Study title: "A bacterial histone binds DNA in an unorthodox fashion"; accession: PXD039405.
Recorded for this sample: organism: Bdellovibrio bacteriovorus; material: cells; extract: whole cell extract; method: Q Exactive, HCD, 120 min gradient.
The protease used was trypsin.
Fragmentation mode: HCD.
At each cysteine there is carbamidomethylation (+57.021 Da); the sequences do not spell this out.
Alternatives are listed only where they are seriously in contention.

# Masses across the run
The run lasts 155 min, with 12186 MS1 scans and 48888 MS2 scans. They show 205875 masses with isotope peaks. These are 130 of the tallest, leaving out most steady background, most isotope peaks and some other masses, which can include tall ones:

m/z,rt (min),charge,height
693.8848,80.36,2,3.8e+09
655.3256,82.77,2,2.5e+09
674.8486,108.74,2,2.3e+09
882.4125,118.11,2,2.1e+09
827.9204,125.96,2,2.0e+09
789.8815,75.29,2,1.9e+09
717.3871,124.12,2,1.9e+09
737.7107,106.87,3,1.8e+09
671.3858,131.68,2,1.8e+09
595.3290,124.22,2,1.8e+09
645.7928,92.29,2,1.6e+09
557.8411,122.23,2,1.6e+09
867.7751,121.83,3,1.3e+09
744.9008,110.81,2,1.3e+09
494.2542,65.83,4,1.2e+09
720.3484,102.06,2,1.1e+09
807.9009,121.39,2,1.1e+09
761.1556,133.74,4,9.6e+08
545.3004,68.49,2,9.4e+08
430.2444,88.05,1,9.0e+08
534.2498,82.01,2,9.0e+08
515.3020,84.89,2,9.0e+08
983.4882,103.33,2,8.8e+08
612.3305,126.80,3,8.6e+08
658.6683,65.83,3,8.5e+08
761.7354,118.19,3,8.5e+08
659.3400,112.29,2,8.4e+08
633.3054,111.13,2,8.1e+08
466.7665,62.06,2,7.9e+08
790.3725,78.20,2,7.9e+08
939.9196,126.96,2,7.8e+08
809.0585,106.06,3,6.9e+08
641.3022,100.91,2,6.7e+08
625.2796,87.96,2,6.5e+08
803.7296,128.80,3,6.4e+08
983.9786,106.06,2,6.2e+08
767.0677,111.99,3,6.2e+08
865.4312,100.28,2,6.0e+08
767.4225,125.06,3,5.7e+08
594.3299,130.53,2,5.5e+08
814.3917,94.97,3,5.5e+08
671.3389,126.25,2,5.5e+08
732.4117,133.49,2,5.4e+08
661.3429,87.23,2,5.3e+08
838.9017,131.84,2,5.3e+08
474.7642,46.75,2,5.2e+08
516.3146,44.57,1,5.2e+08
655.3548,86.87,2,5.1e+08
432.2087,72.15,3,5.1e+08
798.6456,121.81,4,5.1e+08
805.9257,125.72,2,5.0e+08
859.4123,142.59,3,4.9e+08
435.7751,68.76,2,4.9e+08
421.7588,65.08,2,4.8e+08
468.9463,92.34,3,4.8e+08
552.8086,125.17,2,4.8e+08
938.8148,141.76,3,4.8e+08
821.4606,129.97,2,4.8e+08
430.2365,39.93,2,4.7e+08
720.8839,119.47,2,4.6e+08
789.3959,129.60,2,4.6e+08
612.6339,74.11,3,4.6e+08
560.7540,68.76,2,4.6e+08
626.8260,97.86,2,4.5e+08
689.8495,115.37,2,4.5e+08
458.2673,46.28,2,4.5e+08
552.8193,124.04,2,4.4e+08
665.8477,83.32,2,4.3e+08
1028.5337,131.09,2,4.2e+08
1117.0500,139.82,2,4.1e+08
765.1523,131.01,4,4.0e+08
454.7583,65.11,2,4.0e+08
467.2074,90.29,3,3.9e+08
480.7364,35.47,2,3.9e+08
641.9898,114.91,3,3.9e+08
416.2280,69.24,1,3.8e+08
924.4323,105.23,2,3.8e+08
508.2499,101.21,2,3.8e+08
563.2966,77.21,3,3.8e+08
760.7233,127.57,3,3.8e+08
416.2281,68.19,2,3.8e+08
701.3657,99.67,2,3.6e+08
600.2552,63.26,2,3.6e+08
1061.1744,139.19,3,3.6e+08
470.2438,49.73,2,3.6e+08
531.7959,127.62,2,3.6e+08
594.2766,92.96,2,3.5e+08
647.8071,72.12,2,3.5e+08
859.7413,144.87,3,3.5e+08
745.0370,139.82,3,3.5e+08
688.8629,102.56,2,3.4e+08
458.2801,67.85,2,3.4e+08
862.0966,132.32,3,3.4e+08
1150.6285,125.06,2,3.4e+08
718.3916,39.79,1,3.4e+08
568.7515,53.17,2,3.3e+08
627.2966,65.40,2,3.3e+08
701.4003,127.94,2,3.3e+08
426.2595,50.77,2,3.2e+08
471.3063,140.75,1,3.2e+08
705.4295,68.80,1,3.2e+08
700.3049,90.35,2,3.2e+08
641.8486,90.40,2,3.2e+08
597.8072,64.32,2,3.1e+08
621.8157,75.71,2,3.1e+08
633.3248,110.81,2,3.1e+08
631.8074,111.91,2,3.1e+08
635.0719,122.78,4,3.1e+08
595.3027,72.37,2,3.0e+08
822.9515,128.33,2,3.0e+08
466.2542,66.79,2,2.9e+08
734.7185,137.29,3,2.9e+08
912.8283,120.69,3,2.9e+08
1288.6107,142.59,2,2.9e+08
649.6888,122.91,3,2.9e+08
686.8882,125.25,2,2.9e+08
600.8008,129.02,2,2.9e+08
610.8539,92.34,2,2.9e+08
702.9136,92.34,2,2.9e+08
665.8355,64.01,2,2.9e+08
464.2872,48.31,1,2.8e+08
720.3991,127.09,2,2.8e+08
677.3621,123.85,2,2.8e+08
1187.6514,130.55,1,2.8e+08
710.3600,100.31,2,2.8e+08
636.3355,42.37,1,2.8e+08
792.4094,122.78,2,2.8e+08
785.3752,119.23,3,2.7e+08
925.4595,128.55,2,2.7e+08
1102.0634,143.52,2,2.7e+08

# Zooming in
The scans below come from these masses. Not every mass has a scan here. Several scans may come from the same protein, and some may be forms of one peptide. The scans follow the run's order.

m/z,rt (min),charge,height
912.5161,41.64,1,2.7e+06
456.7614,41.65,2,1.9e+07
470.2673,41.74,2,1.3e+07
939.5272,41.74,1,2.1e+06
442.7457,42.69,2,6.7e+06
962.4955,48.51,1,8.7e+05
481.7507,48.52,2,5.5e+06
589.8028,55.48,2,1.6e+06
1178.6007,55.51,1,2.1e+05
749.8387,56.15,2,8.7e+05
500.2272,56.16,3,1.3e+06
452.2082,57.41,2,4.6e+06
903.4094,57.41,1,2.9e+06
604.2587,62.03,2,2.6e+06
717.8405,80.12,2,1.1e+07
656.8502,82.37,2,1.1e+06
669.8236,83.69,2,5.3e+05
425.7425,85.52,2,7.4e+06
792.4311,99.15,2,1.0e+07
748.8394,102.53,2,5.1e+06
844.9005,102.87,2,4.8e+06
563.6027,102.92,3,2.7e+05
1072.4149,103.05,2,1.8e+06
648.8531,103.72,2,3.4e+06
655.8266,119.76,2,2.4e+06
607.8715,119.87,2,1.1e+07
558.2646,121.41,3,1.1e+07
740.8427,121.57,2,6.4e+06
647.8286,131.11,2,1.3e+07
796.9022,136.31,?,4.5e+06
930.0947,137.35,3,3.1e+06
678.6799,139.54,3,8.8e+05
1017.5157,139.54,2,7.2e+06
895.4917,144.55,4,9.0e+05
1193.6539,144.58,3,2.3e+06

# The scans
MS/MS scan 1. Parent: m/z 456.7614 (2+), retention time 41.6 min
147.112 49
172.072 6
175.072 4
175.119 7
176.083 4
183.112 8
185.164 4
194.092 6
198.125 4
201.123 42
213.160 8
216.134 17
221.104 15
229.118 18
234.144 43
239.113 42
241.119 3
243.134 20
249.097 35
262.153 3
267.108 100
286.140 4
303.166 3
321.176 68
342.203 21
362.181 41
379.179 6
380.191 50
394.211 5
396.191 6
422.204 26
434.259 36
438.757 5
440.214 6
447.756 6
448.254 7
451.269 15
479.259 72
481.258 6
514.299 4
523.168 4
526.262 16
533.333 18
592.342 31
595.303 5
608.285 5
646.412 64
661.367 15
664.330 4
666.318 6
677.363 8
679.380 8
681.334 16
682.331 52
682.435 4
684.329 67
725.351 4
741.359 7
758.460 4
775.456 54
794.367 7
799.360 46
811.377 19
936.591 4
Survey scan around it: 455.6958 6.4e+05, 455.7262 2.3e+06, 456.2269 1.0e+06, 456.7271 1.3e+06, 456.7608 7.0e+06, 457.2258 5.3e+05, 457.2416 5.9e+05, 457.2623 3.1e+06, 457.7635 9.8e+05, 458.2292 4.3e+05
Best match: HELVISSK
Probability correct: 99%
Explained peaks:
267.108: b2
479.259: b4
321.176: y3
646.412: y6
775.456: y7
380.191: b3
147.112: y1
234.144: y2
239.113: a2
201.123: int(IS)
362.181: b3-H2O
434.259: y4
249.097: b2-H2O
592.342: b5
342.203: int(ELV)
243.134: int(EL)
533.333: y5
216.134: y2-H2O
661.367: b6-H2O
451.269: a4
183.112: int(IS-H2O)
679.380: b6
213.160: int(LV)
447.756: prec-H2O^2
185.164: int(LV-CO)
175.072: int(SS)
303.166: y3-H2O

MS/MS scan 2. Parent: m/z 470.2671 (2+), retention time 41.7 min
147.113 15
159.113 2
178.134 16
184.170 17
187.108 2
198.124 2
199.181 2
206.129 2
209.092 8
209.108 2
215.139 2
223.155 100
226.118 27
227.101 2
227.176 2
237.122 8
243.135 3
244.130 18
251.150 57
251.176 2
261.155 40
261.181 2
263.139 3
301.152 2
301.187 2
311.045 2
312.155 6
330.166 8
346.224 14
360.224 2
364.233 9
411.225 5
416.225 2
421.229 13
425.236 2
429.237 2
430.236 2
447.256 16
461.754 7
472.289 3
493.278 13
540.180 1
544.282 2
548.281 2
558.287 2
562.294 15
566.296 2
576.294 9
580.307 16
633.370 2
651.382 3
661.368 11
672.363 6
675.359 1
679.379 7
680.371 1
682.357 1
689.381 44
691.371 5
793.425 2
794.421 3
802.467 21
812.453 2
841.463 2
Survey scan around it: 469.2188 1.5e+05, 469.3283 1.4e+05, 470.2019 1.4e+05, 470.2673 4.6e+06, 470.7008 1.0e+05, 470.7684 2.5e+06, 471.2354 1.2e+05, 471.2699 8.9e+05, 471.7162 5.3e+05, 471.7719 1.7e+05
Best match: HILESVNK
Probability correct: 99%
Explained peaks:
223.155: a2
251.150: b2
689.381: y6
261.155: y2
802.467: y7
244.130: y2-NH3
447.256: y4
580.307: b5
147.113: y1
562.294: b5-H2O
346.224: b3-H2O
493.278: b4
661.368: b6-H2O
364.233: b3
576.294: y5
330.166: int(LES)
679.379: b6
461.754: prec-NH3^2
312.155: int(LES-H2O)
672.363: y6-NH3
651.382: a6
243.135: int(LE)
360.224: y3
227.176: int(IL)
793.425: b7
159.113: int(SV-CO)
215.139: int(LE-CO)
301.152: int(SVN)
558.287: y5-H2O
187.108: int(SV)
429.237: int(LESV)
199.181: int(IL-CO)

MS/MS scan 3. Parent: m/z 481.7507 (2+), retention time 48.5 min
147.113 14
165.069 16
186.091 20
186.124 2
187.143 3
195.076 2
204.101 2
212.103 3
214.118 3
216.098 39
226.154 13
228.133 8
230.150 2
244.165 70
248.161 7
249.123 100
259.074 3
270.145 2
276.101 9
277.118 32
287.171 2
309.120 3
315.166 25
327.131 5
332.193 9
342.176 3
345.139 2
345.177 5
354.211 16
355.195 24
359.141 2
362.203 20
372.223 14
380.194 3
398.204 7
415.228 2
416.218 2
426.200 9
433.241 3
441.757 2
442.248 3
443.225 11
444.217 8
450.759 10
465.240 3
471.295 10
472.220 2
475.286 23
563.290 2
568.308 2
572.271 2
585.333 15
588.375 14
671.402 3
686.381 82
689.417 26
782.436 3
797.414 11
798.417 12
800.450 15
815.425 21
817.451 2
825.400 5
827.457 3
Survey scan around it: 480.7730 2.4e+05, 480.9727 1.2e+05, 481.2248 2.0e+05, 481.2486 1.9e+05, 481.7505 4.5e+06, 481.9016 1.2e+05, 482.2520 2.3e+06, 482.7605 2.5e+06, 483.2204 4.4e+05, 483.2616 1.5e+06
Best match: FETNVQPK
Probability correct: 99%
Explained peaks:
249.123: a2
686.381: y6
244.165: y2
216.098: int(TN)
277.118: b2
315.166: int(TNV)
355.195: y3-NH3
815.425: y7
354.211: y3-H2O
585.333: y5
372.223: y3
147.113: y1
226.154: y2-H2O
797.414: y7-H2O
443.225: int(TNVQ)
471.295: y4
228.133: int(VQ)
327.131: int(ETN-H2O)
214.118: int(NV)
342.176: int(NVQ)
345.139: int(ETN)
568.308: y5-NH3
186.124: int(NV-CO)

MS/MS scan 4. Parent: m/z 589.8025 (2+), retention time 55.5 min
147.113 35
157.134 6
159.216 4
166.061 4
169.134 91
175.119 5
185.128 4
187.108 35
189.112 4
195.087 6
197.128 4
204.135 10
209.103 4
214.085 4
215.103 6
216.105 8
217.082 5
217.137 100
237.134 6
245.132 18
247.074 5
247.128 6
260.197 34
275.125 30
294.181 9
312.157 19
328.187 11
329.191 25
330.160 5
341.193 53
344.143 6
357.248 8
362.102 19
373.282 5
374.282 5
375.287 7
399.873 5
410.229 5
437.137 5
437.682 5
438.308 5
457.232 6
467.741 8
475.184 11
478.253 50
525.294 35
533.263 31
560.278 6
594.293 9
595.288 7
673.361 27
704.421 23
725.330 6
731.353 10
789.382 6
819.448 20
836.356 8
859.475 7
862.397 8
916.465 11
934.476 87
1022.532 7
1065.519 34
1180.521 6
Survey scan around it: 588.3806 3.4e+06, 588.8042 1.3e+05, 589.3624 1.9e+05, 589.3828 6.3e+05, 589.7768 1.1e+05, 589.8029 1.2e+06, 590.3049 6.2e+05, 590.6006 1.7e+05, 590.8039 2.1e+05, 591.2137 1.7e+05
Best match: IMDDLIHHGK
Probability correct: 99%
Explained peaks:
217.137: a2
934.476: y8
341.193: y3
478.253: y4
147.113: y1
187.108: y2-NH3
1065.519: y9
533.263: y9^2
275.125: int(HH)
704.421: y6
819.448: y7
362.102: int(MDD)
245.132: b2
475.184: b4
916.465: y8-H2O
204.135: y2
467.741: y8^2
457.232: int(DDLI)
344.143: int(DDL)
195.087: int(HG)
247.128: int(HH-CO)
410.229: y7^2
247.074: int(MD)

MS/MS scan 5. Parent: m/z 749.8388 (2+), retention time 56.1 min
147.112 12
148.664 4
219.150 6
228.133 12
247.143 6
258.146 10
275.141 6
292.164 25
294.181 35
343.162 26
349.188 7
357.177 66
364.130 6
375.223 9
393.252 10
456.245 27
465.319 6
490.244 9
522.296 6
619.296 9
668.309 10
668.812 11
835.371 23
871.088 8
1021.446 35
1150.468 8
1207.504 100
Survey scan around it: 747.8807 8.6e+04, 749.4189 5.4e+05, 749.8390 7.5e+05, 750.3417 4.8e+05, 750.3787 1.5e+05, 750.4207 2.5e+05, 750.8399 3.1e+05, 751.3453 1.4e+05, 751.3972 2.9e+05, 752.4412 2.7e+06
Best match: YKGEWSEEDVEK
Probability correct: 99%
Explained peaks:
1207.504: y10
1021.446: y8
292.164: b2
835.371: y7
147.112: y1
668.812: y11^2 13C
258.146: y2-H2O
668.309: y11^2
619.296: y5
490.244: y4
375.223: y3
1150.468: y9
349.188: b3
275.141: b2-NH3

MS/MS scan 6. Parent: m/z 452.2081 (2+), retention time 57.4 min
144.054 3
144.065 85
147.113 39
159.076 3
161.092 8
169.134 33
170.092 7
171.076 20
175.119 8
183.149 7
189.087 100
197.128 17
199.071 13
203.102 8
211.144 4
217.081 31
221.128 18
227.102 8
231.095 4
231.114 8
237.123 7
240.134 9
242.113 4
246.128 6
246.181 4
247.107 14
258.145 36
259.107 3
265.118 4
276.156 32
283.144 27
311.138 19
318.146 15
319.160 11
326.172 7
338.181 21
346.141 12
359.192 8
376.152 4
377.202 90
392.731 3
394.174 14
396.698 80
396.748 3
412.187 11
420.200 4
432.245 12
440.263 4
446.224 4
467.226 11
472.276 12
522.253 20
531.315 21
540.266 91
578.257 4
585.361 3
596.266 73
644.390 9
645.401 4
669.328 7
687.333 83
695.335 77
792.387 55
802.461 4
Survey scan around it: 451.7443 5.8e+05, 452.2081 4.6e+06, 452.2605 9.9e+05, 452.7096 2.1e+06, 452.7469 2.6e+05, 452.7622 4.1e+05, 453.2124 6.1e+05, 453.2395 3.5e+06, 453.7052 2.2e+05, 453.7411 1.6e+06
Best match: DTFYTEK
Probability correct: 99%
Explained peaks:
189.087: a2
540.266: y4
377.202: y3
687.333: y5
147.113: y1
258.145: y2-H2O
276.156: y2
217.081: b2
283.144: int(FY-CO)
522.253: y4-H2O
311.138: int(FY)
247.107: int(YT-H2O)
394.174: int(TFY-H2O)
199.071: b2-H2O
346.141: b3-H2O
412.187: int(TFY)
359.192: y3-H2O
203.102: int(TE-CO)
237.123: int(YT-CO)
669.328: y5-H2O
231.095: int(TE)
265.118: int(YT)

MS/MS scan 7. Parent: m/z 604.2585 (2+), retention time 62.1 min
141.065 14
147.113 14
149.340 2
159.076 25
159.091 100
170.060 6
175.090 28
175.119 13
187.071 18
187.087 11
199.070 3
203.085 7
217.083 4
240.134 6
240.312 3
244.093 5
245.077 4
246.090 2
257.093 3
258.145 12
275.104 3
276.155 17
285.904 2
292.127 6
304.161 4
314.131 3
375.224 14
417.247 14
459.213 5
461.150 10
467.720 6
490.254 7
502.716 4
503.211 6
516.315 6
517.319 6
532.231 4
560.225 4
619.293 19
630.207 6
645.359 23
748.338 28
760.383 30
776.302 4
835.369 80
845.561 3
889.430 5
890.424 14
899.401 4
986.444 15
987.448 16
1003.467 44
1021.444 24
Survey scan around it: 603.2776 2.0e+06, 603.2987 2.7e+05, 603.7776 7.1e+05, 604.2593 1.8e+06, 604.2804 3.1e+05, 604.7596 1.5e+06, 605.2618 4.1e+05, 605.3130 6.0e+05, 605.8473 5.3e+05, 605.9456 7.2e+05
Compared with scan 5, the neutral mass is about 291.16 Da lighter. Recurring here: scan 5's y1, y3, y4, y5, y7 and y8.
Best match: GEWSEEDVEK
Probability correct: 99%
Explained peaks:
159.091: immonium W
835.369: y7
748.338: y6
159.076: a2
1021.444: y8
619.293: y5
187.071: b2
276.155: y2
375.224: y3
147.113: y1
258.145: y2-H2O
461.150: int(SEED)
490.254: y4
217.083: int(SE)
502.716: y8-NH3^2
245.077: int(ED)
199.070: int(SE-H2O)
Probably co-isolated: AMNEDEVIER, 2+, precursor 603.28. Ions: y1 175.119, b2 203.085, y2 304.161, y3 417.247, y4 516.315, y5 645.359, y6 760.383, y7 889.430, y8 1003.467

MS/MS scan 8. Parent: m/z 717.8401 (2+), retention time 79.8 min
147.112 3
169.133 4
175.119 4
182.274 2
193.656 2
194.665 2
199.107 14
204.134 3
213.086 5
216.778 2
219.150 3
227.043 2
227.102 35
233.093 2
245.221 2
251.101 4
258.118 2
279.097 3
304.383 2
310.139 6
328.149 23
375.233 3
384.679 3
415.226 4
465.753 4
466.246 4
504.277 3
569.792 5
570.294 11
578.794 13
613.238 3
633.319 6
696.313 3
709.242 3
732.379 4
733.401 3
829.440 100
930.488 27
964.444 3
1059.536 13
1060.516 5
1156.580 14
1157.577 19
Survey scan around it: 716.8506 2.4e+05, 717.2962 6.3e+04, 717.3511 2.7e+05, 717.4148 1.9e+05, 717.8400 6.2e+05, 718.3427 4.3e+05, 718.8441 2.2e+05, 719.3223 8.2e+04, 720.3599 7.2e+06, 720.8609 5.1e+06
Best match: YDPETPVEETVR
Probability correct: 99%
Explained peaks:
829.440: y7
227.102: int(PE)
930.488: y8
328.149: int(PET)
1157.577: y10 13C
199.107: int(TP)
1156.580: y10
578.794: y10^2
1059.536: y9
633.319: y5
310.139: int(PET-H2O)
569.792: y10-H2O^2
213.086: int(DP)
732.379: y6
415.226: y7^2
465.753: y8^2
251.101: a2
175.119: y1
279.097: b2
504.277: y4
375.233: y3

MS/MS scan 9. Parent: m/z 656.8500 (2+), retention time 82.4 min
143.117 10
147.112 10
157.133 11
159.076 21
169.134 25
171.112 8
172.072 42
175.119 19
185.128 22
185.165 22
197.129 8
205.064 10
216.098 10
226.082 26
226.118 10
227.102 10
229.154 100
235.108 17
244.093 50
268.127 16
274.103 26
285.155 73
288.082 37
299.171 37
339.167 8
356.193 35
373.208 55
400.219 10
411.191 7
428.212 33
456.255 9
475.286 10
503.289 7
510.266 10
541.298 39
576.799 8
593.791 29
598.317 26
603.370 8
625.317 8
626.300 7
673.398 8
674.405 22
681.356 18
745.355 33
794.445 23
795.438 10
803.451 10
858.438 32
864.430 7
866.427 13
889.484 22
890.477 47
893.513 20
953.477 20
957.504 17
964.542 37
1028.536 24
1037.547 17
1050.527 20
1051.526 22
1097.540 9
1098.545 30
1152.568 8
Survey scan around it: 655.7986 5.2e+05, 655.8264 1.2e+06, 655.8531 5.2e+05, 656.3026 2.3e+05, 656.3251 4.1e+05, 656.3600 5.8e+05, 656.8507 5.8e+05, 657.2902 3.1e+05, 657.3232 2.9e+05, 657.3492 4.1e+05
Best match: NGLAVLGM[Oxidation]PAPEK
Probability correct: 99%
Explained peaks:
285.155: b3
373.208: y3
172.072: b2
541.298: y5
964.542: y10-CH4SO
356.193: b4
745.355: y7
858.438: y8
1028.536: y10
794.445: y8-CH4SO
893.513: y9-CH4SO
681.356: y7-CH4SO
957.504: y9
1037.547: b11
268.127: b3-NH3
147.112: y1
339.167: b4-NH3

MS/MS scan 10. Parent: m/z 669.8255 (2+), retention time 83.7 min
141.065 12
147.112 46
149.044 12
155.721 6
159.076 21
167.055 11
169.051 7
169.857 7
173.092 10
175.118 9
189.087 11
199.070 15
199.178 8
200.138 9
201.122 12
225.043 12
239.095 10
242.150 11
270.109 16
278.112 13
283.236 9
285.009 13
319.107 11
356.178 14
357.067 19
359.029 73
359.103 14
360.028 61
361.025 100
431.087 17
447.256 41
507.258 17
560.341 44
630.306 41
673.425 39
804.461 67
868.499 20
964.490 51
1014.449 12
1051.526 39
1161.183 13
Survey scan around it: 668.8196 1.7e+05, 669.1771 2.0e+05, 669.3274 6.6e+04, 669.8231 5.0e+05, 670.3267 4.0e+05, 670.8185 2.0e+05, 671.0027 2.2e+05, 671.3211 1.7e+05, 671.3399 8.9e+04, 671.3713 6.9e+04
Best match: ASESCMILNSVK
Probability correct: 99%
Explained peaks:
804.461: y7
964.490: y8
147.112: y1
560.341: y5
447.256: y4
673.425: y6
1051.526: y9
159.076: b2
270.109: b3-H2O
141.065: b2-H2O

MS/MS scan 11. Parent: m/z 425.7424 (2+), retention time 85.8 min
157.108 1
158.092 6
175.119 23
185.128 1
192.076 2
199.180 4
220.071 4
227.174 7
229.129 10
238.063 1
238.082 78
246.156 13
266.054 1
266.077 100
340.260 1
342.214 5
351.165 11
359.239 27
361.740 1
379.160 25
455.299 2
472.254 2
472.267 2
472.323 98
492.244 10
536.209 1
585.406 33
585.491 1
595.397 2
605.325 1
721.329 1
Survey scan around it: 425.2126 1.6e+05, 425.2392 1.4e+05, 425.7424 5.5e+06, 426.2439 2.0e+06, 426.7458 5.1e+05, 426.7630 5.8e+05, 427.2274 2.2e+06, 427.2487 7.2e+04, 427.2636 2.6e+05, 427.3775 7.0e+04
Best match: QYSLIAR
Probability correct: 45%
Not ruled out: QYSLLAR (prob. 45%)
Explained peaks (best match):
472.323: y4
359.239: y3
379.160: b3
175.119: y1
246.156: y2
351.165: a3
492.244: b4
229.129: y2-NH3
227.174: int(LI)
158.092: y1-NH3
342.214: y3-NH3
199.180: int(LI-CO)
455.299: y4-NH3
185.128: int(IA)
157.108: y1-H2O
605.325: b5

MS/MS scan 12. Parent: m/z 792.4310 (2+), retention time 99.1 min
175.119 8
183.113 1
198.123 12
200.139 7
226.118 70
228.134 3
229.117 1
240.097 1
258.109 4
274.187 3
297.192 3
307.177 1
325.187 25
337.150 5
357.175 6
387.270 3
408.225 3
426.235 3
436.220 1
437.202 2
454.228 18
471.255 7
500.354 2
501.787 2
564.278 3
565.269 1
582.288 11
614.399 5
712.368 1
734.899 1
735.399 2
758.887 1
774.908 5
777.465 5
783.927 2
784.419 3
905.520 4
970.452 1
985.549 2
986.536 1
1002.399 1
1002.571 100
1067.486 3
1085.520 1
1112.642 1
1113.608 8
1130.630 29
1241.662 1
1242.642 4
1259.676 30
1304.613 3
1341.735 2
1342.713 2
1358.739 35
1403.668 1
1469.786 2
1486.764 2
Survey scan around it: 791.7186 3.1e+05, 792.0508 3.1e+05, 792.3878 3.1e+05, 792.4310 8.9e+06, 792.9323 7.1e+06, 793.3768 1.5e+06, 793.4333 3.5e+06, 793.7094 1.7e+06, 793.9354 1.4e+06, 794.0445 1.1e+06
Best match: PQVEQPQYNLLVR
Probability correct: 99%
Explained peaks:
1002.571: y8
226.118: b2
1358.739: y11
1259.676: y10
1130.630: y9
325.187: b3
454.228: b4
198.123: a2
582.288: b5
175.119: y1
1113.608: y9-NH3
200.139: int(QV-CO)
357.175: int(QVE)
777.465: y6
614.399: y5
905.520: y7
1242.642: y10-NH3
258.109: int(EQ)
387.270: y3
274.187: y2
564.278: b5-H2O
426.235: a4
297.192: a3
228.134: int(QV)
1067.486: b9-NH3
735.399: y12-H2O^2 13C
985.549: y8-NH3
500.354: y4
437.202: b4-NH3
501.787: y8^2
734.899: y12-H2O^2
229.117: int(VE)
1241.662: y10-H2O
436.220: b4-H2O
307.177: b3-H2O
970.452: b8
240.097: int(EQ-H2O)

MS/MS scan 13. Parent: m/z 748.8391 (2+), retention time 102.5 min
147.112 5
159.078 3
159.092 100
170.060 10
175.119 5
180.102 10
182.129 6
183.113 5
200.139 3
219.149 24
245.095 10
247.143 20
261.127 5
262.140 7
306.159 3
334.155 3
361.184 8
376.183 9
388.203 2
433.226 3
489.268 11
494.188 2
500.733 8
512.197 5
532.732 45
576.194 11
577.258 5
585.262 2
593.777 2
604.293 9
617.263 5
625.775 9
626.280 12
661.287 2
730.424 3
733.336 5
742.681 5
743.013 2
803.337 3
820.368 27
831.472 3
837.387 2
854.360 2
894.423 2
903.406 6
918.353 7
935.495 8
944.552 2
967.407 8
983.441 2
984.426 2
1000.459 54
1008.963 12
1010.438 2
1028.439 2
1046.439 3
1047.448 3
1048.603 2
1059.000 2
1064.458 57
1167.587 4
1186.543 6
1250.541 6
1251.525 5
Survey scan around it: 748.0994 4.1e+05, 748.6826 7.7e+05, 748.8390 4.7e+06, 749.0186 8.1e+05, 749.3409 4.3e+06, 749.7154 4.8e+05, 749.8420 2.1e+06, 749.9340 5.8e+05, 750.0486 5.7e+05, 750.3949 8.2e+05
Best match: VFWPM[Oxidation]SEDINDK
Probability correct: 99%
Explained peaks:
159.092: immonium W
1064.458: y9
1000.459: y9-CH4SO
532.732: y9^2
820.368: y7
219.149: a2
247.143: b2
626.280: y10^2 13C
489.268: y4
576.194: int(PM[Oxidation]SED)
245.095: int(PM[Oxidation])
604.293: y5
376.183: y3
625.775: y10^2
500.733: y9-CH4SO^2
967.407: y8
262.140: y2
1186.543: y10-CH4SO
1250.541: y10
903.406: y8-CH4SO
147.112: y1
617.263: y10-NH3^2
733.336: y6
433.226: b3
803.337: y7-NH3
334.155: int(FW)
1047.448: y9-H2O 13C
1046.439: y9-H2O
306.159: int(FW-CO)
593.777: y10-CH4SO^2

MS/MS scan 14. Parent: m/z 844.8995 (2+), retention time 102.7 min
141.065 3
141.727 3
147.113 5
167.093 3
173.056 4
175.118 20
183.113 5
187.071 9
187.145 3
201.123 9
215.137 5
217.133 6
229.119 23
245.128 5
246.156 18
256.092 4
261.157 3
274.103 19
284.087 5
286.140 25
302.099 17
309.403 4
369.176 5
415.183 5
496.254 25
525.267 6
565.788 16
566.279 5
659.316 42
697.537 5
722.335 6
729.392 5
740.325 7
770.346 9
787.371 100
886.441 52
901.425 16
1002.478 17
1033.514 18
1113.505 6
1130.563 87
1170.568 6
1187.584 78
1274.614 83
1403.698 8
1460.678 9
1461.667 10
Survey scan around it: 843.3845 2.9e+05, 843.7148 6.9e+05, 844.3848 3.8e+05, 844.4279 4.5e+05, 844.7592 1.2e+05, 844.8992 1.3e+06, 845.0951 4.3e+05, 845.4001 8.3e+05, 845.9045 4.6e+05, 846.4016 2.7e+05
Best match: LDGESGPFVQYSYAR
Probability correct: 99%
Explained peaks:
787.371: y6
1130.563: y9
1274.614: y11
1187.584: y10
886.441: y7
659.316: y5
286.140: b3
496.254: y4
229.119: b2
175.118: y1
274.103: int(GES)
246.156: y2
1033.514: y8
302.099: int(DGE)
565.788: y9^2
1460.678: y13
770.346: y6-NH3
201.123: a2
187.071: int(GE)
1170.568: y10-NH3
722.335: y13-NH3^2
217.133: int(PF-CO)
245.128: int(PF)
284.087: int(DGE-H2O)
415.183: b4
173.056: int(DG)
256.092: int(GES-H2O)

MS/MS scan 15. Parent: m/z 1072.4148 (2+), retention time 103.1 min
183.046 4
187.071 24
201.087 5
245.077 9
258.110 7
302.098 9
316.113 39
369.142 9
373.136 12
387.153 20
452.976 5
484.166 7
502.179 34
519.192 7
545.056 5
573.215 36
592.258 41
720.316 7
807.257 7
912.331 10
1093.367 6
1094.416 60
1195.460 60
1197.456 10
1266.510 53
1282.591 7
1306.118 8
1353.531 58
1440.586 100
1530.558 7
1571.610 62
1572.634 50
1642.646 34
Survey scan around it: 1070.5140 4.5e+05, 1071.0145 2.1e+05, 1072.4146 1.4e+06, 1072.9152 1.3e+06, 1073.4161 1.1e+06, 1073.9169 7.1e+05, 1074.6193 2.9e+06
Best match: unidentified

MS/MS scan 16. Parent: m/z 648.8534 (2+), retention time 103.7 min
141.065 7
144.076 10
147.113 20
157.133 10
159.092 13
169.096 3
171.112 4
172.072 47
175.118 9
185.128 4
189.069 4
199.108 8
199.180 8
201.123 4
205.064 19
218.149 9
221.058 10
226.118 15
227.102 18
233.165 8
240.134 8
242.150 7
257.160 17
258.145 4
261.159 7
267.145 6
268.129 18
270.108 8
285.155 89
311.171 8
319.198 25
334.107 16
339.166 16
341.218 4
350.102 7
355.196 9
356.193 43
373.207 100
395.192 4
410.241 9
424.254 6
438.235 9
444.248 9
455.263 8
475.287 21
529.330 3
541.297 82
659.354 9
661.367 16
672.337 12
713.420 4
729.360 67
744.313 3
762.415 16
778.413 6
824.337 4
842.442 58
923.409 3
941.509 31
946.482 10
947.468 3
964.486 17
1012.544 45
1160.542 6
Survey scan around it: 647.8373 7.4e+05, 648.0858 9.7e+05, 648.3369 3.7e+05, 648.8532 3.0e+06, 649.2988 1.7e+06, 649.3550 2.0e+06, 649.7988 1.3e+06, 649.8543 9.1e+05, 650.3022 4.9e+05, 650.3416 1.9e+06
Against scan 9, the neutral mass is about 15.99 Da lighter. Shared peaks include scan 9's b2, b3, b4, y1, y3 and y5. Moved by the same mass: scan 9's y7 to 729.360, y8 to 842.442, y9 to 941.509, y10 to 1012.544.
Best match: NGLAVLGMPAPEK
Probability correct: 99%
Explained peaks:
373.207: y3
285.155: b3
541.297: y5
729.360: y7
842.442: y8
172.072: b2
1012.544: y10
356.193: b4
941.509: y9
147.113: y1
268.129: b3-NH3
227.102: int(PE)
257.160: a3
339.166: b4-NH3
672.337: y6
157.133: int(LA-CO)
144.076: a2
355.196: y3-H2O
438.235: b5-NH3
444.248: y4
455.263: b5
199.108: int(PE-CO)
242.150: int(GLA)
267.145: b3-H2O
395.192: int(PAPE)
258.145: y2-H2O
189.069: int(GM)
341.218: int(GLAV)
185.128: int(LA)
171.112: int(GL)
169.096: int(PA)

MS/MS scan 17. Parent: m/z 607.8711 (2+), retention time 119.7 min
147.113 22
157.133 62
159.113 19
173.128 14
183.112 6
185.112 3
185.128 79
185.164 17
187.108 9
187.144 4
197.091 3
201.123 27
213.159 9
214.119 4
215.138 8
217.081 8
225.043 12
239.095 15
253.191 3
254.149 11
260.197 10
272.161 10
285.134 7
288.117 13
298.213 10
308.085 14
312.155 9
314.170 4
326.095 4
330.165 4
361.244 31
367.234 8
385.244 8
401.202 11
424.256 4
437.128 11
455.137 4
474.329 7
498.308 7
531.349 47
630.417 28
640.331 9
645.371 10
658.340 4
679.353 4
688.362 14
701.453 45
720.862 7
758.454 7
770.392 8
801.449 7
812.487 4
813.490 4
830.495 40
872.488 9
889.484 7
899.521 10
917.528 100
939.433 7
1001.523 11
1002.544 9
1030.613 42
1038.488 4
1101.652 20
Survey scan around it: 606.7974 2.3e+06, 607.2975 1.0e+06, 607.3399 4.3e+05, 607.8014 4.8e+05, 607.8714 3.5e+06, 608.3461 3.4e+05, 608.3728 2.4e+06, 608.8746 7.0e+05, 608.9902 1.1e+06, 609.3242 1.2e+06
Best match: LALSEAVGLTLK
Probability correct: 99%
Explained peaks:
917.528: y9
185.128: b2
157.133: a2
531.349: y5
701.453: y7
1030.613: y10
830.495: y8
361.244: y3
630.417: y6
201.123: int(LS)
147.113: y1
1101.652: y11
173.128: int(LS-CO)
288.117: int(SEA)
254.149: int(ALS-H2O)
401.202: int(ALSE)
298.213: b3
272.161: int(ALS)
260.197: y2
899.521: y9-H2O
312.155: int(LSE-H2O)
217.081: int(SE)
385.244: b4
215.138: int(LT)
367.234: b4-H2O
474.329: y4
183.112: int(LS-H2O)
330.165: int(LSE)
812.487: y8-H2O
187.144: int(LT-CO)

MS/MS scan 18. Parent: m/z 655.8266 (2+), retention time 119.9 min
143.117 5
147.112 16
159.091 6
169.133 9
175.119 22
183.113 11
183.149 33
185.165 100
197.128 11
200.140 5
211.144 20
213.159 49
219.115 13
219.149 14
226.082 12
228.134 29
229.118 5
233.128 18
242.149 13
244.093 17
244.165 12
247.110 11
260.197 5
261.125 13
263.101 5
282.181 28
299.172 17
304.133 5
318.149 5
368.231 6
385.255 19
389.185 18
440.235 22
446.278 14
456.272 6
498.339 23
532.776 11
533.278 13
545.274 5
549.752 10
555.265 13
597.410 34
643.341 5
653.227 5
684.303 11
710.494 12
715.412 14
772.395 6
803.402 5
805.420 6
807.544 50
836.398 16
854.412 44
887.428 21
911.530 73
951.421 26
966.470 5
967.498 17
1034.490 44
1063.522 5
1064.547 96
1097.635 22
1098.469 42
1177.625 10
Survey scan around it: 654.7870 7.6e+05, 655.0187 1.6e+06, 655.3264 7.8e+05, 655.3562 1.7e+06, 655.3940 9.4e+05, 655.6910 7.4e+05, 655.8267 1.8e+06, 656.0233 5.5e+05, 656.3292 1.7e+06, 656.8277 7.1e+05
Best match: IVFDM[Oxidation]NEWLK
Probability correct: 99%
Explained peaks:
185.165: a2
213.159: b2
1034.490: y8-CH4SO
951.421: y7
887.428: y7-CH4SO
836.398: y6
147.112: y1
446.278: y3
549.752: y8^2
772.395: y6-CH4SO
159.091: immonium W
260.197: y2
Probably co-isolated: LNAVM[Oxidation]IQIPIGLEDQHR, 3+, precursor 655.02. Ions: y1 175.119, b2 228.134, b3 299.172, y3 440.235, b5 545.274, y4 555.265, y5 684.303, y7 854.412, y8 967.498, y9 1064.547, y10 1177.625

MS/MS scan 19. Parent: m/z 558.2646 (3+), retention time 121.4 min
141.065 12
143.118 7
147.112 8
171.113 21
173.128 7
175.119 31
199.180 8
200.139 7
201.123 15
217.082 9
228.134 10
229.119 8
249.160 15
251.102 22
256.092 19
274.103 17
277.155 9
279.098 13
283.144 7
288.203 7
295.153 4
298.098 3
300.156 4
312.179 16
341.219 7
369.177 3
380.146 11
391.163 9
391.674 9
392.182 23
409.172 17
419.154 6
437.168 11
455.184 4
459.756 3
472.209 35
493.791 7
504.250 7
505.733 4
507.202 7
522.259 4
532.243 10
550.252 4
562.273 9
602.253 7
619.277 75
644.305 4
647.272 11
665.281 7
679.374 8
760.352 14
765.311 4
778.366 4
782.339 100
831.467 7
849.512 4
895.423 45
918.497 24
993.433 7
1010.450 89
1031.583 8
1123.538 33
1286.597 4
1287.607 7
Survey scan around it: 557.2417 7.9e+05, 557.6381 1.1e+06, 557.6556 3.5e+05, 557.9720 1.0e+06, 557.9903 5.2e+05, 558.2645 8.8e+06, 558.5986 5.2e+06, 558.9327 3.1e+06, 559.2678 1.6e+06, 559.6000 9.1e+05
Best match: IGTDYLDIYFCHR
Probability correct: 99%
Explained peaks:
782.339: y5
1010.450: y7
619.277: y4
895.423: y6
472.209: y3
1123.538: y8
175.119: y1
392.182: int(DYL)
251.102: int(DY-CO)
171.113: b2
256.092: int(GTD-H2O)
274.103: int(GTD)
312.179: y2
201.123: int(LD-CO)
249.160: int(YL-CO)
760.352: b7-H2O
279.098: int(DY)
437.168: int(GTDY)
380.146: int(TDY)
532.243: b5-H2O
391.674: y5^2
277.155: int(YL)
217.082: int(TD)
562.273: y8^2
229.119: int(LD)
993.433: y7-NH3
143.118: a2
602.253: y4-NH3
295.153: y2-NH3
765.311: y5-NH3
778.366: b7
505.733: y7^2
522.259: a5
455.184: y3-NH3
550.252: b5
1286.597: y9
298.098: int(CH)
369.177: b4-H2O

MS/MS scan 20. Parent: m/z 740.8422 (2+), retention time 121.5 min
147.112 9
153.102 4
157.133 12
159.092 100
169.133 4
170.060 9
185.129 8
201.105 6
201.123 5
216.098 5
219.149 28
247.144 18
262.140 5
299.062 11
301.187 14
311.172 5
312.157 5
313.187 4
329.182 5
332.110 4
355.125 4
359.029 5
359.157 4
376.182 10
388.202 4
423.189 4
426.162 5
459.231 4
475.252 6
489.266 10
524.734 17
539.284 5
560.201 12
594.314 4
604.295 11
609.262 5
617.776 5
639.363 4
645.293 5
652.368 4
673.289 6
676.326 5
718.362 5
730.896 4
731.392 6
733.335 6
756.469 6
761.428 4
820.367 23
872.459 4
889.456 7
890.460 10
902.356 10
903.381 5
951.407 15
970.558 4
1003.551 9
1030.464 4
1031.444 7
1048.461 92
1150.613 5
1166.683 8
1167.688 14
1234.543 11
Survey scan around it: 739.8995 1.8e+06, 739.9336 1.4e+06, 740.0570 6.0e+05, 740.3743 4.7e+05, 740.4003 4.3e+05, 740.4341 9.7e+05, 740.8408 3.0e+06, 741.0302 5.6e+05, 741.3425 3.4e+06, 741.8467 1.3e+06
Compared with scan 13, this peptide measures about 15.99 Da lighter. Recurring here: that scan's b2, y1, y2, y3, y4, y5, y6 and y7. Moved by the same mass, divided by the ion's charge: scan 13's y8 to 951.407, y9 to 1048.461, y9^2 to 524.734, y10 to 1234.543, y10^2 to 617.776.
Best match: VFWPMSEDINDK
Probability correct: 99%
Explained peaks:
159.092: immonium W
1048.461: y9
219.149: a2
820.367: y7
247.144: b2
524.734: y9^2
951.407: y8
560.201: int(PMSED)
604.295: y5
1234.543: y10
376.182: y3
489.266: y4
147.112: y1
1031.444: y9-NH3
733.335: y6
673.289: int(PMSEDI)
617.776: y10^2
262.140: y2
609.262: y10-NH3^2
359.157: y3-NH3
332.110: int(SED)
Probably co-isolated: QSLFIETAIDNVK, 2+, precursor 739.40. Ions: b2 216.098, b3 329.182, y4 475.252, y8 889.456, b8 890.460, b9 1003.551

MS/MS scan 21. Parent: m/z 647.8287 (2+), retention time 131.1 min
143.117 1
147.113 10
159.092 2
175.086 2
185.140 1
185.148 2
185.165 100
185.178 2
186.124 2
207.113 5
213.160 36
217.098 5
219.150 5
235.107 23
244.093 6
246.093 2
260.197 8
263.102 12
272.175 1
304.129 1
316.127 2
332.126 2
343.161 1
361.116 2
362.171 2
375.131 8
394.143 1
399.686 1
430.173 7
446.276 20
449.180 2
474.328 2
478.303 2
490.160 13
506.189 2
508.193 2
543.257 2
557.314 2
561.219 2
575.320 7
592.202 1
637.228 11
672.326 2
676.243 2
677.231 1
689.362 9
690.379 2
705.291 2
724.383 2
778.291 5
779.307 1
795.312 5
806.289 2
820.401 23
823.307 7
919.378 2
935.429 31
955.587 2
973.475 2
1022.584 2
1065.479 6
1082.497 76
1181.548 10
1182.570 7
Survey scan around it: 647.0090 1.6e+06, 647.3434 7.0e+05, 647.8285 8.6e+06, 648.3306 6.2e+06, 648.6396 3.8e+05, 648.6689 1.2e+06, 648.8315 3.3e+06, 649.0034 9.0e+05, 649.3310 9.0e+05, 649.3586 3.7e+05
Relative to scan 18, this peptide measures about 16.00 Da lighter. The peaks in common include scan 18's b2, y1, y2 and y3. Shifted by that mass: scan 18's y6 to 820.401, y7 to 935.429.
Best match: IVFDMNEWLK
Probability correct: 99%
Explained peaks:
185.165: a2
1082.497: y8
213.160: b2
935.429: y7
235.107: int(FD-CO)
820.401: y6
446.276: y3
490.160: int(DMNE)
263.102: int(FD)
147.113: y1
689.362: y5
375.131: int(MNE)
260.197: y2
575.320: y4
430.173: int(NEW)
244.093: int(NE)
1065.479: y8-NH3
543.257: int(NEWL)
159.092: immonium W
361.116: int(DMN)
362.171: int(VFD)
246.093: int(MN)
316.127: int(EW)
557.314: y4-H2O
394.143: int(FDM)

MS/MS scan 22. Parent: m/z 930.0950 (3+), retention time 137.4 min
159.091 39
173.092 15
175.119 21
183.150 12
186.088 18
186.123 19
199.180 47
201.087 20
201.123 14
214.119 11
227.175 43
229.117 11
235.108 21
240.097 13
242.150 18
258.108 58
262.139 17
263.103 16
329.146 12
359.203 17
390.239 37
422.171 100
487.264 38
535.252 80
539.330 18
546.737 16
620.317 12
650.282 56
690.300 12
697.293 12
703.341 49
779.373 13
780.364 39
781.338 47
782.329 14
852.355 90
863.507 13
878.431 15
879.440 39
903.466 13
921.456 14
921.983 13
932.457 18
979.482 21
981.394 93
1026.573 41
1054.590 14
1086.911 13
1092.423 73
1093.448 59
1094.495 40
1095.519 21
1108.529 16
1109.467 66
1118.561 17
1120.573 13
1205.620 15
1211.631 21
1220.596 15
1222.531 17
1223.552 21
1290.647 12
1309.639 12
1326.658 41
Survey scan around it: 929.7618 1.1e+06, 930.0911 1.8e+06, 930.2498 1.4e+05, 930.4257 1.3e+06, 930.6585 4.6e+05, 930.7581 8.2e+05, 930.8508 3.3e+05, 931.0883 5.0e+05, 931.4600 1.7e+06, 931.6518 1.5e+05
Best match: ILYWGTSEWTAEQIQEAMDICDK with an M+1 precursor
Probability correct: 90%
Explained peaks:
422.171: y3
981.394: y8
852.355: y7
535.252: y4
1092.423: y9-NH3
1109.467: y9
258.108: int(EQ)
650.282: y5
199.180: a2
227.175: b2
159.091: immonium W
390.239: b3
201.087: int(AE)
932.457: b8-H2O
242.150: int(QI)
262.139: y2
1222.531: y10
173.092: int(TA)
201.123: int(DI-CO)
240.097: int(EQ-H2O)
329.146: int(AEQ)
229.117: int(DI)

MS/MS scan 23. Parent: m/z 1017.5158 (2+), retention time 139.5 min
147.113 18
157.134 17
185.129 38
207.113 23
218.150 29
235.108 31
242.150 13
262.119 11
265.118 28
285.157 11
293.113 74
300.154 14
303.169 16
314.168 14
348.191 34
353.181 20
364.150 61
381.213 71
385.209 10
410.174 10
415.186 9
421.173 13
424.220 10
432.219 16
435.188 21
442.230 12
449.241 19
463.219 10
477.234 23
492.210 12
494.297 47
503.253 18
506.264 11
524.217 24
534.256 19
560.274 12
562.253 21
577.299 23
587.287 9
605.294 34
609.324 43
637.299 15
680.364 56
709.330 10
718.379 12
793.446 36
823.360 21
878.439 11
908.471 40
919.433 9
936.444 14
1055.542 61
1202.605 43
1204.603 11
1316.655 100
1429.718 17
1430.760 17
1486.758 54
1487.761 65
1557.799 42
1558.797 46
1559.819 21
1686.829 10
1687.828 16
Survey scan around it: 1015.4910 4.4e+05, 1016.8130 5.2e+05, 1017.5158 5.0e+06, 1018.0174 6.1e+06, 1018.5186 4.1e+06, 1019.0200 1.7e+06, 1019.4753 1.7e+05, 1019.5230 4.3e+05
Best match: LAYEAGINFFDIADIYAK
Probability correct: 99%
Explained peaks:
1316.655: y11
293.113: int(YE)
381.213: y3
1487.761: y13 13C
364.150: int(AYE)
1055.542: y9
680.364: y6
1486.758: y13
494.297: y4
1558.797: y14 13C
609.324: y5
1202.605: y10
1557.799: y14
908.471: y8
185.129: b2
793.446: y7
348.191: b3
605.294: b6
235.108: int(AY)
218.150: y2
265.118: int(YE-CO)
524.217: int(NFFD)
207.113: int(AY-CO)
477.234: b4
577.299: a6
435.188: int(AYEA)
449.241: a4
147.113: y1
157.134: a2
1687.828: y15 13C
300.154: int(DIA)
242.150: int(AGI)
421.173: int(YEAG)
718.379: b7
262.119: int(NF)
285.157: int(GIN)
410.174: int(FFD)
1686.829: y15
463.219: int(ADIY)
587.287: b6-H2O
415.186: int(DIAD)

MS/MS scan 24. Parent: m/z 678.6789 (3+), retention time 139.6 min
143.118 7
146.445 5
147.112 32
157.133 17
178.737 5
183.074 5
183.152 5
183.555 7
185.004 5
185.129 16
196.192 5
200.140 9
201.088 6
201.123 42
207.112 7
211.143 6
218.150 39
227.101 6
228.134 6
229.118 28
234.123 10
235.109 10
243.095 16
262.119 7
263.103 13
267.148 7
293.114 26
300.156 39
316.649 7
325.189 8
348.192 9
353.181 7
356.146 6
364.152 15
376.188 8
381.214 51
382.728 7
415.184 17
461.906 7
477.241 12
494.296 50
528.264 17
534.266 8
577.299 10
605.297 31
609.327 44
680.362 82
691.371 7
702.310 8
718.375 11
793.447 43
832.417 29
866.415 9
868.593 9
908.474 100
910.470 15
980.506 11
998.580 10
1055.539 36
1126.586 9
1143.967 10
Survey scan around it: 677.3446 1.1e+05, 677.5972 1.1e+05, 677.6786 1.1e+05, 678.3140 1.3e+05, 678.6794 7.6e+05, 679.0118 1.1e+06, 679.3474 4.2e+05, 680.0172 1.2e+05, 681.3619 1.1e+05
The same neutral mass as scan 23, in a different charge state and at about the same time. Recurring here: scan 23's y2, y3, y4, y5, y6, y7, y8 and y9.
Best match: LAYEAGINFFDIADIYAK
Probability correct: 99%
Explained peaks:
908.474: y8
680.362: y6
381.214: y3
494.296: y4
609.327: y5
793.447: y7
201.123: y2-NH3
218.150: y2
300.156: int(DIA)
1055.539: y9
147.112: y1
605.297: b6
832.417: b8
229.118: int(DI)
293.114: int(YE)
157.133: a2
415.184: int(DIAD)
185.129: b2
364.152: int(AYE)
263.103: int(FD)
477.241: b4
718.375: b7
577.299: a6
234.123: int(NF-CO)
235.109: int(AY)
348.192: b3
200.140: y2-H2O
376.188: int(FDI)
207.112: int(AY-CO)
262.119: int(NF)
201.088: int(EA)
228.134: int(IN)

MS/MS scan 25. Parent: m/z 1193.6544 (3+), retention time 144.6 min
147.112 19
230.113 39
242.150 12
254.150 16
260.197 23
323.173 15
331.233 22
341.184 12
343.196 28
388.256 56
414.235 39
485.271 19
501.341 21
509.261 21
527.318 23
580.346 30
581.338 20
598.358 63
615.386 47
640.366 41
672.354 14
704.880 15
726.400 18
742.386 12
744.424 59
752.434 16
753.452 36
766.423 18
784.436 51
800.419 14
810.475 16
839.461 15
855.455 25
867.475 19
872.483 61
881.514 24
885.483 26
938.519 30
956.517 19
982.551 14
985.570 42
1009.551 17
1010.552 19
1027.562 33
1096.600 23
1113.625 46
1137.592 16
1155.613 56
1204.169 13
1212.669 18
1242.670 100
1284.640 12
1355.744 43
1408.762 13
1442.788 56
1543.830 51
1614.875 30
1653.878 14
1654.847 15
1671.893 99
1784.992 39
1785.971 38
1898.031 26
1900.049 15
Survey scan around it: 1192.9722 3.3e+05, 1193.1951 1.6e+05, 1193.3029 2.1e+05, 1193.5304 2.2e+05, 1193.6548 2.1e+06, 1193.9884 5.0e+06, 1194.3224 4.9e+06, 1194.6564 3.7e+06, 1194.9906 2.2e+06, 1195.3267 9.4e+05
Best match: TQLALAWTAAQPGVSSVILGATSIEQLQENLGALK
Probability correct: 99%
Explained peaks:
1242.670: y11
1671.893: y16
598.358: b6
872.483: y8
744.424: y7
1155.613: b11
1442.788: y13
388.256: y4
1543.830: y14
784.436: b7
615.386: y6
1113.625: y10
1355.744: y12
985.570: y9
414.235: b4
230.113: b2
1784.992: y17
1027.562: b10
580.346: b6-H2O
938.519: b9-H2O
1614.875: y15
343.196: b3
885.483: b8
855.455: y8-NH3
260.197: y2
527.318: b5
1096.600: y10-NH3
331.233: y3
501.341: y5
581.338: b6-NH3
867.475: b8-H2O
147.112: y1
1010.552: b10-H2O 13C
956.517: b9
1212.669: y24^2
766.423: b7-H2O
1009.551: b10-H2O
1137.592: b11-H2O
254.150: int(PGV)
1654.847: y16-NH3
1653.878: y16-H2O
1204.169: y24-NH3^2
1408.762: b14
341.184: int(PGVS)
242.150: int(QL)

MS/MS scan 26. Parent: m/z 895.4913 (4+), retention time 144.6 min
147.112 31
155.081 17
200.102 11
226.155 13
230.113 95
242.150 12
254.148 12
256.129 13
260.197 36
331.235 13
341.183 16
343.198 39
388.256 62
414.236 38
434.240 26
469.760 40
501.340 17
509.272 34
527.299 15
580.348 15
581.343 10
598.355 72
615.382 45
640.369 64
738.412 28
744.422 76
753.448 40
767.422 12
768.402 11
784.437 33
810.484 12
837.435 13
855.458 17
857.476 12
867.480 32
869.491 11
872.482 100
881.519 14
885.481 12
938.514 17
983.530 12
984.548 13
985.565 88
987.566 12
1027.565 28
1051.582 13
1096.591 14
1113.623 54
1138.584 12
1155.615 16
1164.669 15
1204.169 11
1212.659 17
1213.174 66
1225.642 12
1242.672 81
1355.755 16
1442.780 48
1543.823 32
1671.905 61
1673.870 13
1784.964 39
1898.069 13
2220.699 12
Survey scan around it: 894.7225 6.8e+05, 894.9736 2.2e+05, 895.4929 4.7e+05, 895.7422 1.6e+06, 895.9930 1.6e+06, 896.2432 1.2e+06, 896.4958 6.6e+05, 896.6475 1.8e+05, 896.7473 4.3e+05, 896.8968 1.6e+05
The same neutral mass as scan 25, in a different charge state and at about the same time. The peaks in common include that scan's y10, y11, y12, y13, y14, y16, y17 and y24^2.
Best match: TQLALAWTAAQPGVSSVILGATSIEQLQENLGALK
Probability correct: 99%
Explained peaks:
872.482: y8
230.113: b2
985.565: y9
1242.672: y11
744.422: y7
598.355: b6
388.256: y4
1671.905: y16
1113.623: y10
1442.780: y13
615.382: y6
343.198: b3
1784.964: y17
414.236: b4
260.197: y2
784.437: b7
1543.823: y14
867.480: b8-H2O
147.112: y1
1027.565: b10
155.081: int(PG)
938.514: b9-H2O
855.458: y8-NH3
1212.659: y24^2
501.340: y5
1155.615: b11
341.183: int(PGVS)
1355.755: y12
580.348: b6-H2O
1096.591: y10-NH3
1898.069: y18
331.235: y3
885.481: b8
254.148: int(PGV)
1225.642: y11-NH3
1138.584: b11-NH3
242.150: int(QL)
200.102: int(AQ)
1204.169: y24-NH3^2

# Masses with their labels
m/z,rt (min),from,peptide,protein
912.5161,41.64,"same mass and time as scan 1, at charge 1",HELVISSK,"Potassium voltage-gated channel, shaker-related subfamily, beta member (Q6MHN8)"
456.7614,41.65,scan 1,HELVISSK,"Potassium voltage-gated channel, shaker-related subfamily, beta member (Q6MHN8)"
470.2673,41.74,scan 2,HILESVNK,"Potassium voltage-gated channel, shaker-related subfamily, beta member (Q6MHN8)"
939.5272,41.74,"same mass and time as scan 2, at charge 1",HILESVNK,"Potassium voltage-gated channel, shaker-related subfamily, beta member (Q6MHN8)"
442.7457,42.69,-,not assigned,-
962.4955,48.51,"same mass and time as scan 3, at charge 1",FETNVQPK,"Potassium voltage-gated channel, shaker-related subfamily, beta member (Q6MHN8)"
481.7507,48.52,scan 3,FETNVQPK,"Potassium voltage-gated channel, shaker-related subfamily, beta member (Q6MHN8)"
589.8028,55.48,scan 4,IMDDLIHHGK,"Potassium voltage-gated channel, shaker-related subfamily, beta member (Q6MHN8)"
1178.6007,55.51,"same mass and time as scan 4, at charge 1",IMDDLIHHGK,"Potassium voltage-gated channel, shaker-related subfamily, beta member (Q6MHN8)"
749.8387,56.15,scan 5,YKGEWSEEDVEK,argS
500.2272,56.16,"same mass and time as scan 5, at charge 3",YKGEWSEEDVEK,argS
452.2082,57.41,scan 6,DTFYTEK,"Potassium voltage-gated channel, shaker-related subfamily, beta member (Q6MHN8)"
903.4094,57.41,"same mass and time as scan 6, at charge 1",DTFYTEK,"Potassium voltage-gated channel, shaker-related subfamily, beta member (Q6MHN8)"
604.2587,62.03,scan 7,GEWSEEDVEK,argS
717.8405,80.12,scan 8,YDPETPVEETVR,"Potassium voltage-gated channel, shaker-related subfamily, beta member (Q6MHN8)"
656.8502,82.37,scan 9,NGLAVLGM[Oxidation]PAPEK,argS
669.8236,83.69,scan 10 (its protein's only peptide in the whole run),ASESCMILNSVK,Putative redox protein (Q6MPE6) (rests on one peptide)
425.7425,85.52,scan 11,QYSLIAR (I or L uncertain),"a variant or close relative of Potassium voltage-gated channel, shaker-related subfamily, beta member (Q6MHN8)"
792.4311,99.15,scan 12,PQVEQPQYNLLVR,"Potassium voltage-gated channel, shaker-related subfamily, beta member (Q6MHN8)"
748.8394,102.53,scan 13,VFWPM[Oxidation]SEDINDK,"Potassium voltage-gated channel, shaker-related subfamily, beta member (Q6MHN8)"
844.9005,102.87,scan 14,LDGESGPFVQYSYAR,argS
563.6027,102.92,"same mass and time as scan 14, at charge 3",LDGESGPFVQYSYAR,argS
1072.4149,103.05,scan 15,not assigned,-
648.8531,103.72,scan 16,NGLAVLGMPAPEK,argS
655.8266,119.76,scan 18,IVFDM[Oxidation]NEWLK,argS
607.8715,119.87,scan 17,LALSEAVGLTLK,argS
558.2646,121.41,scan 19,IGTDYLDIYFCHR,"Potassium voltage-gated channel, shaker-related subfamily, beta member (Q6MHN8)"
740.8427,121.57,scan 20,VFWPMSEDINDK,"Potassium voltage-gated channel, shaker-related subfamily, beta member (Q6MHN8)"
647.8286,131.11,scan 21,IVFDMNEWLK,argS
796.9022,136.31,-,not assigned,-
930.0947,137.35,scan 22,ILYWGTSEWTAEQIQEAMDICDK with an M+1 precursor,"Potassium voltage-gated channel, shaker-related subfamily, beta member (Q6MHN8)"
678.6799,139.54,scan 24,LAYEAGINFFDIADIYAK,"Potassium voltage-gated channel, shaker-related subfamily, beta member (Q6MHN8)"
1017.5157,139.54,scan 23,LAYEAGINFFDIADIYAK,"Potassium voltage-gated channel, shaker-related subfamily, beta member (Q6MHN8)"
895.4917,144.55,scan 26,TQLALAWTAAQPGVSSVILGATSIEQLQENLGALK,"Potassium voltage-gated channel, shaker-related subfamily, beta member (Q6MHN8)"
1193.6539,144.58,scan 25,TQLALAWTAAQPGVSSVILGATSIEQLQENLGALK,"Potassium voltage-gated channel, shaker-related subfamily, beta member (Q6MHN8)"

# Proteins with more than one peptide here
- Scans 1, 2, 3, 4, 6, 8, 11, 12, 13, 19, 20, 22, 23, 24, 25 and 26: 13 peptides of Potassium voltage-gated channel, shaker-related subfamily, beta member (Bd3502, Q6MHN8) or of its close relatives.
- Scans 5, 7, 9, 14, 16, 17, 18 and 21: 6 peptides of Arginine--tRNA ligase (argS, Q6MLI2). These scans cover residues 412-423, 446-470 and 555-579 of its 580 residues.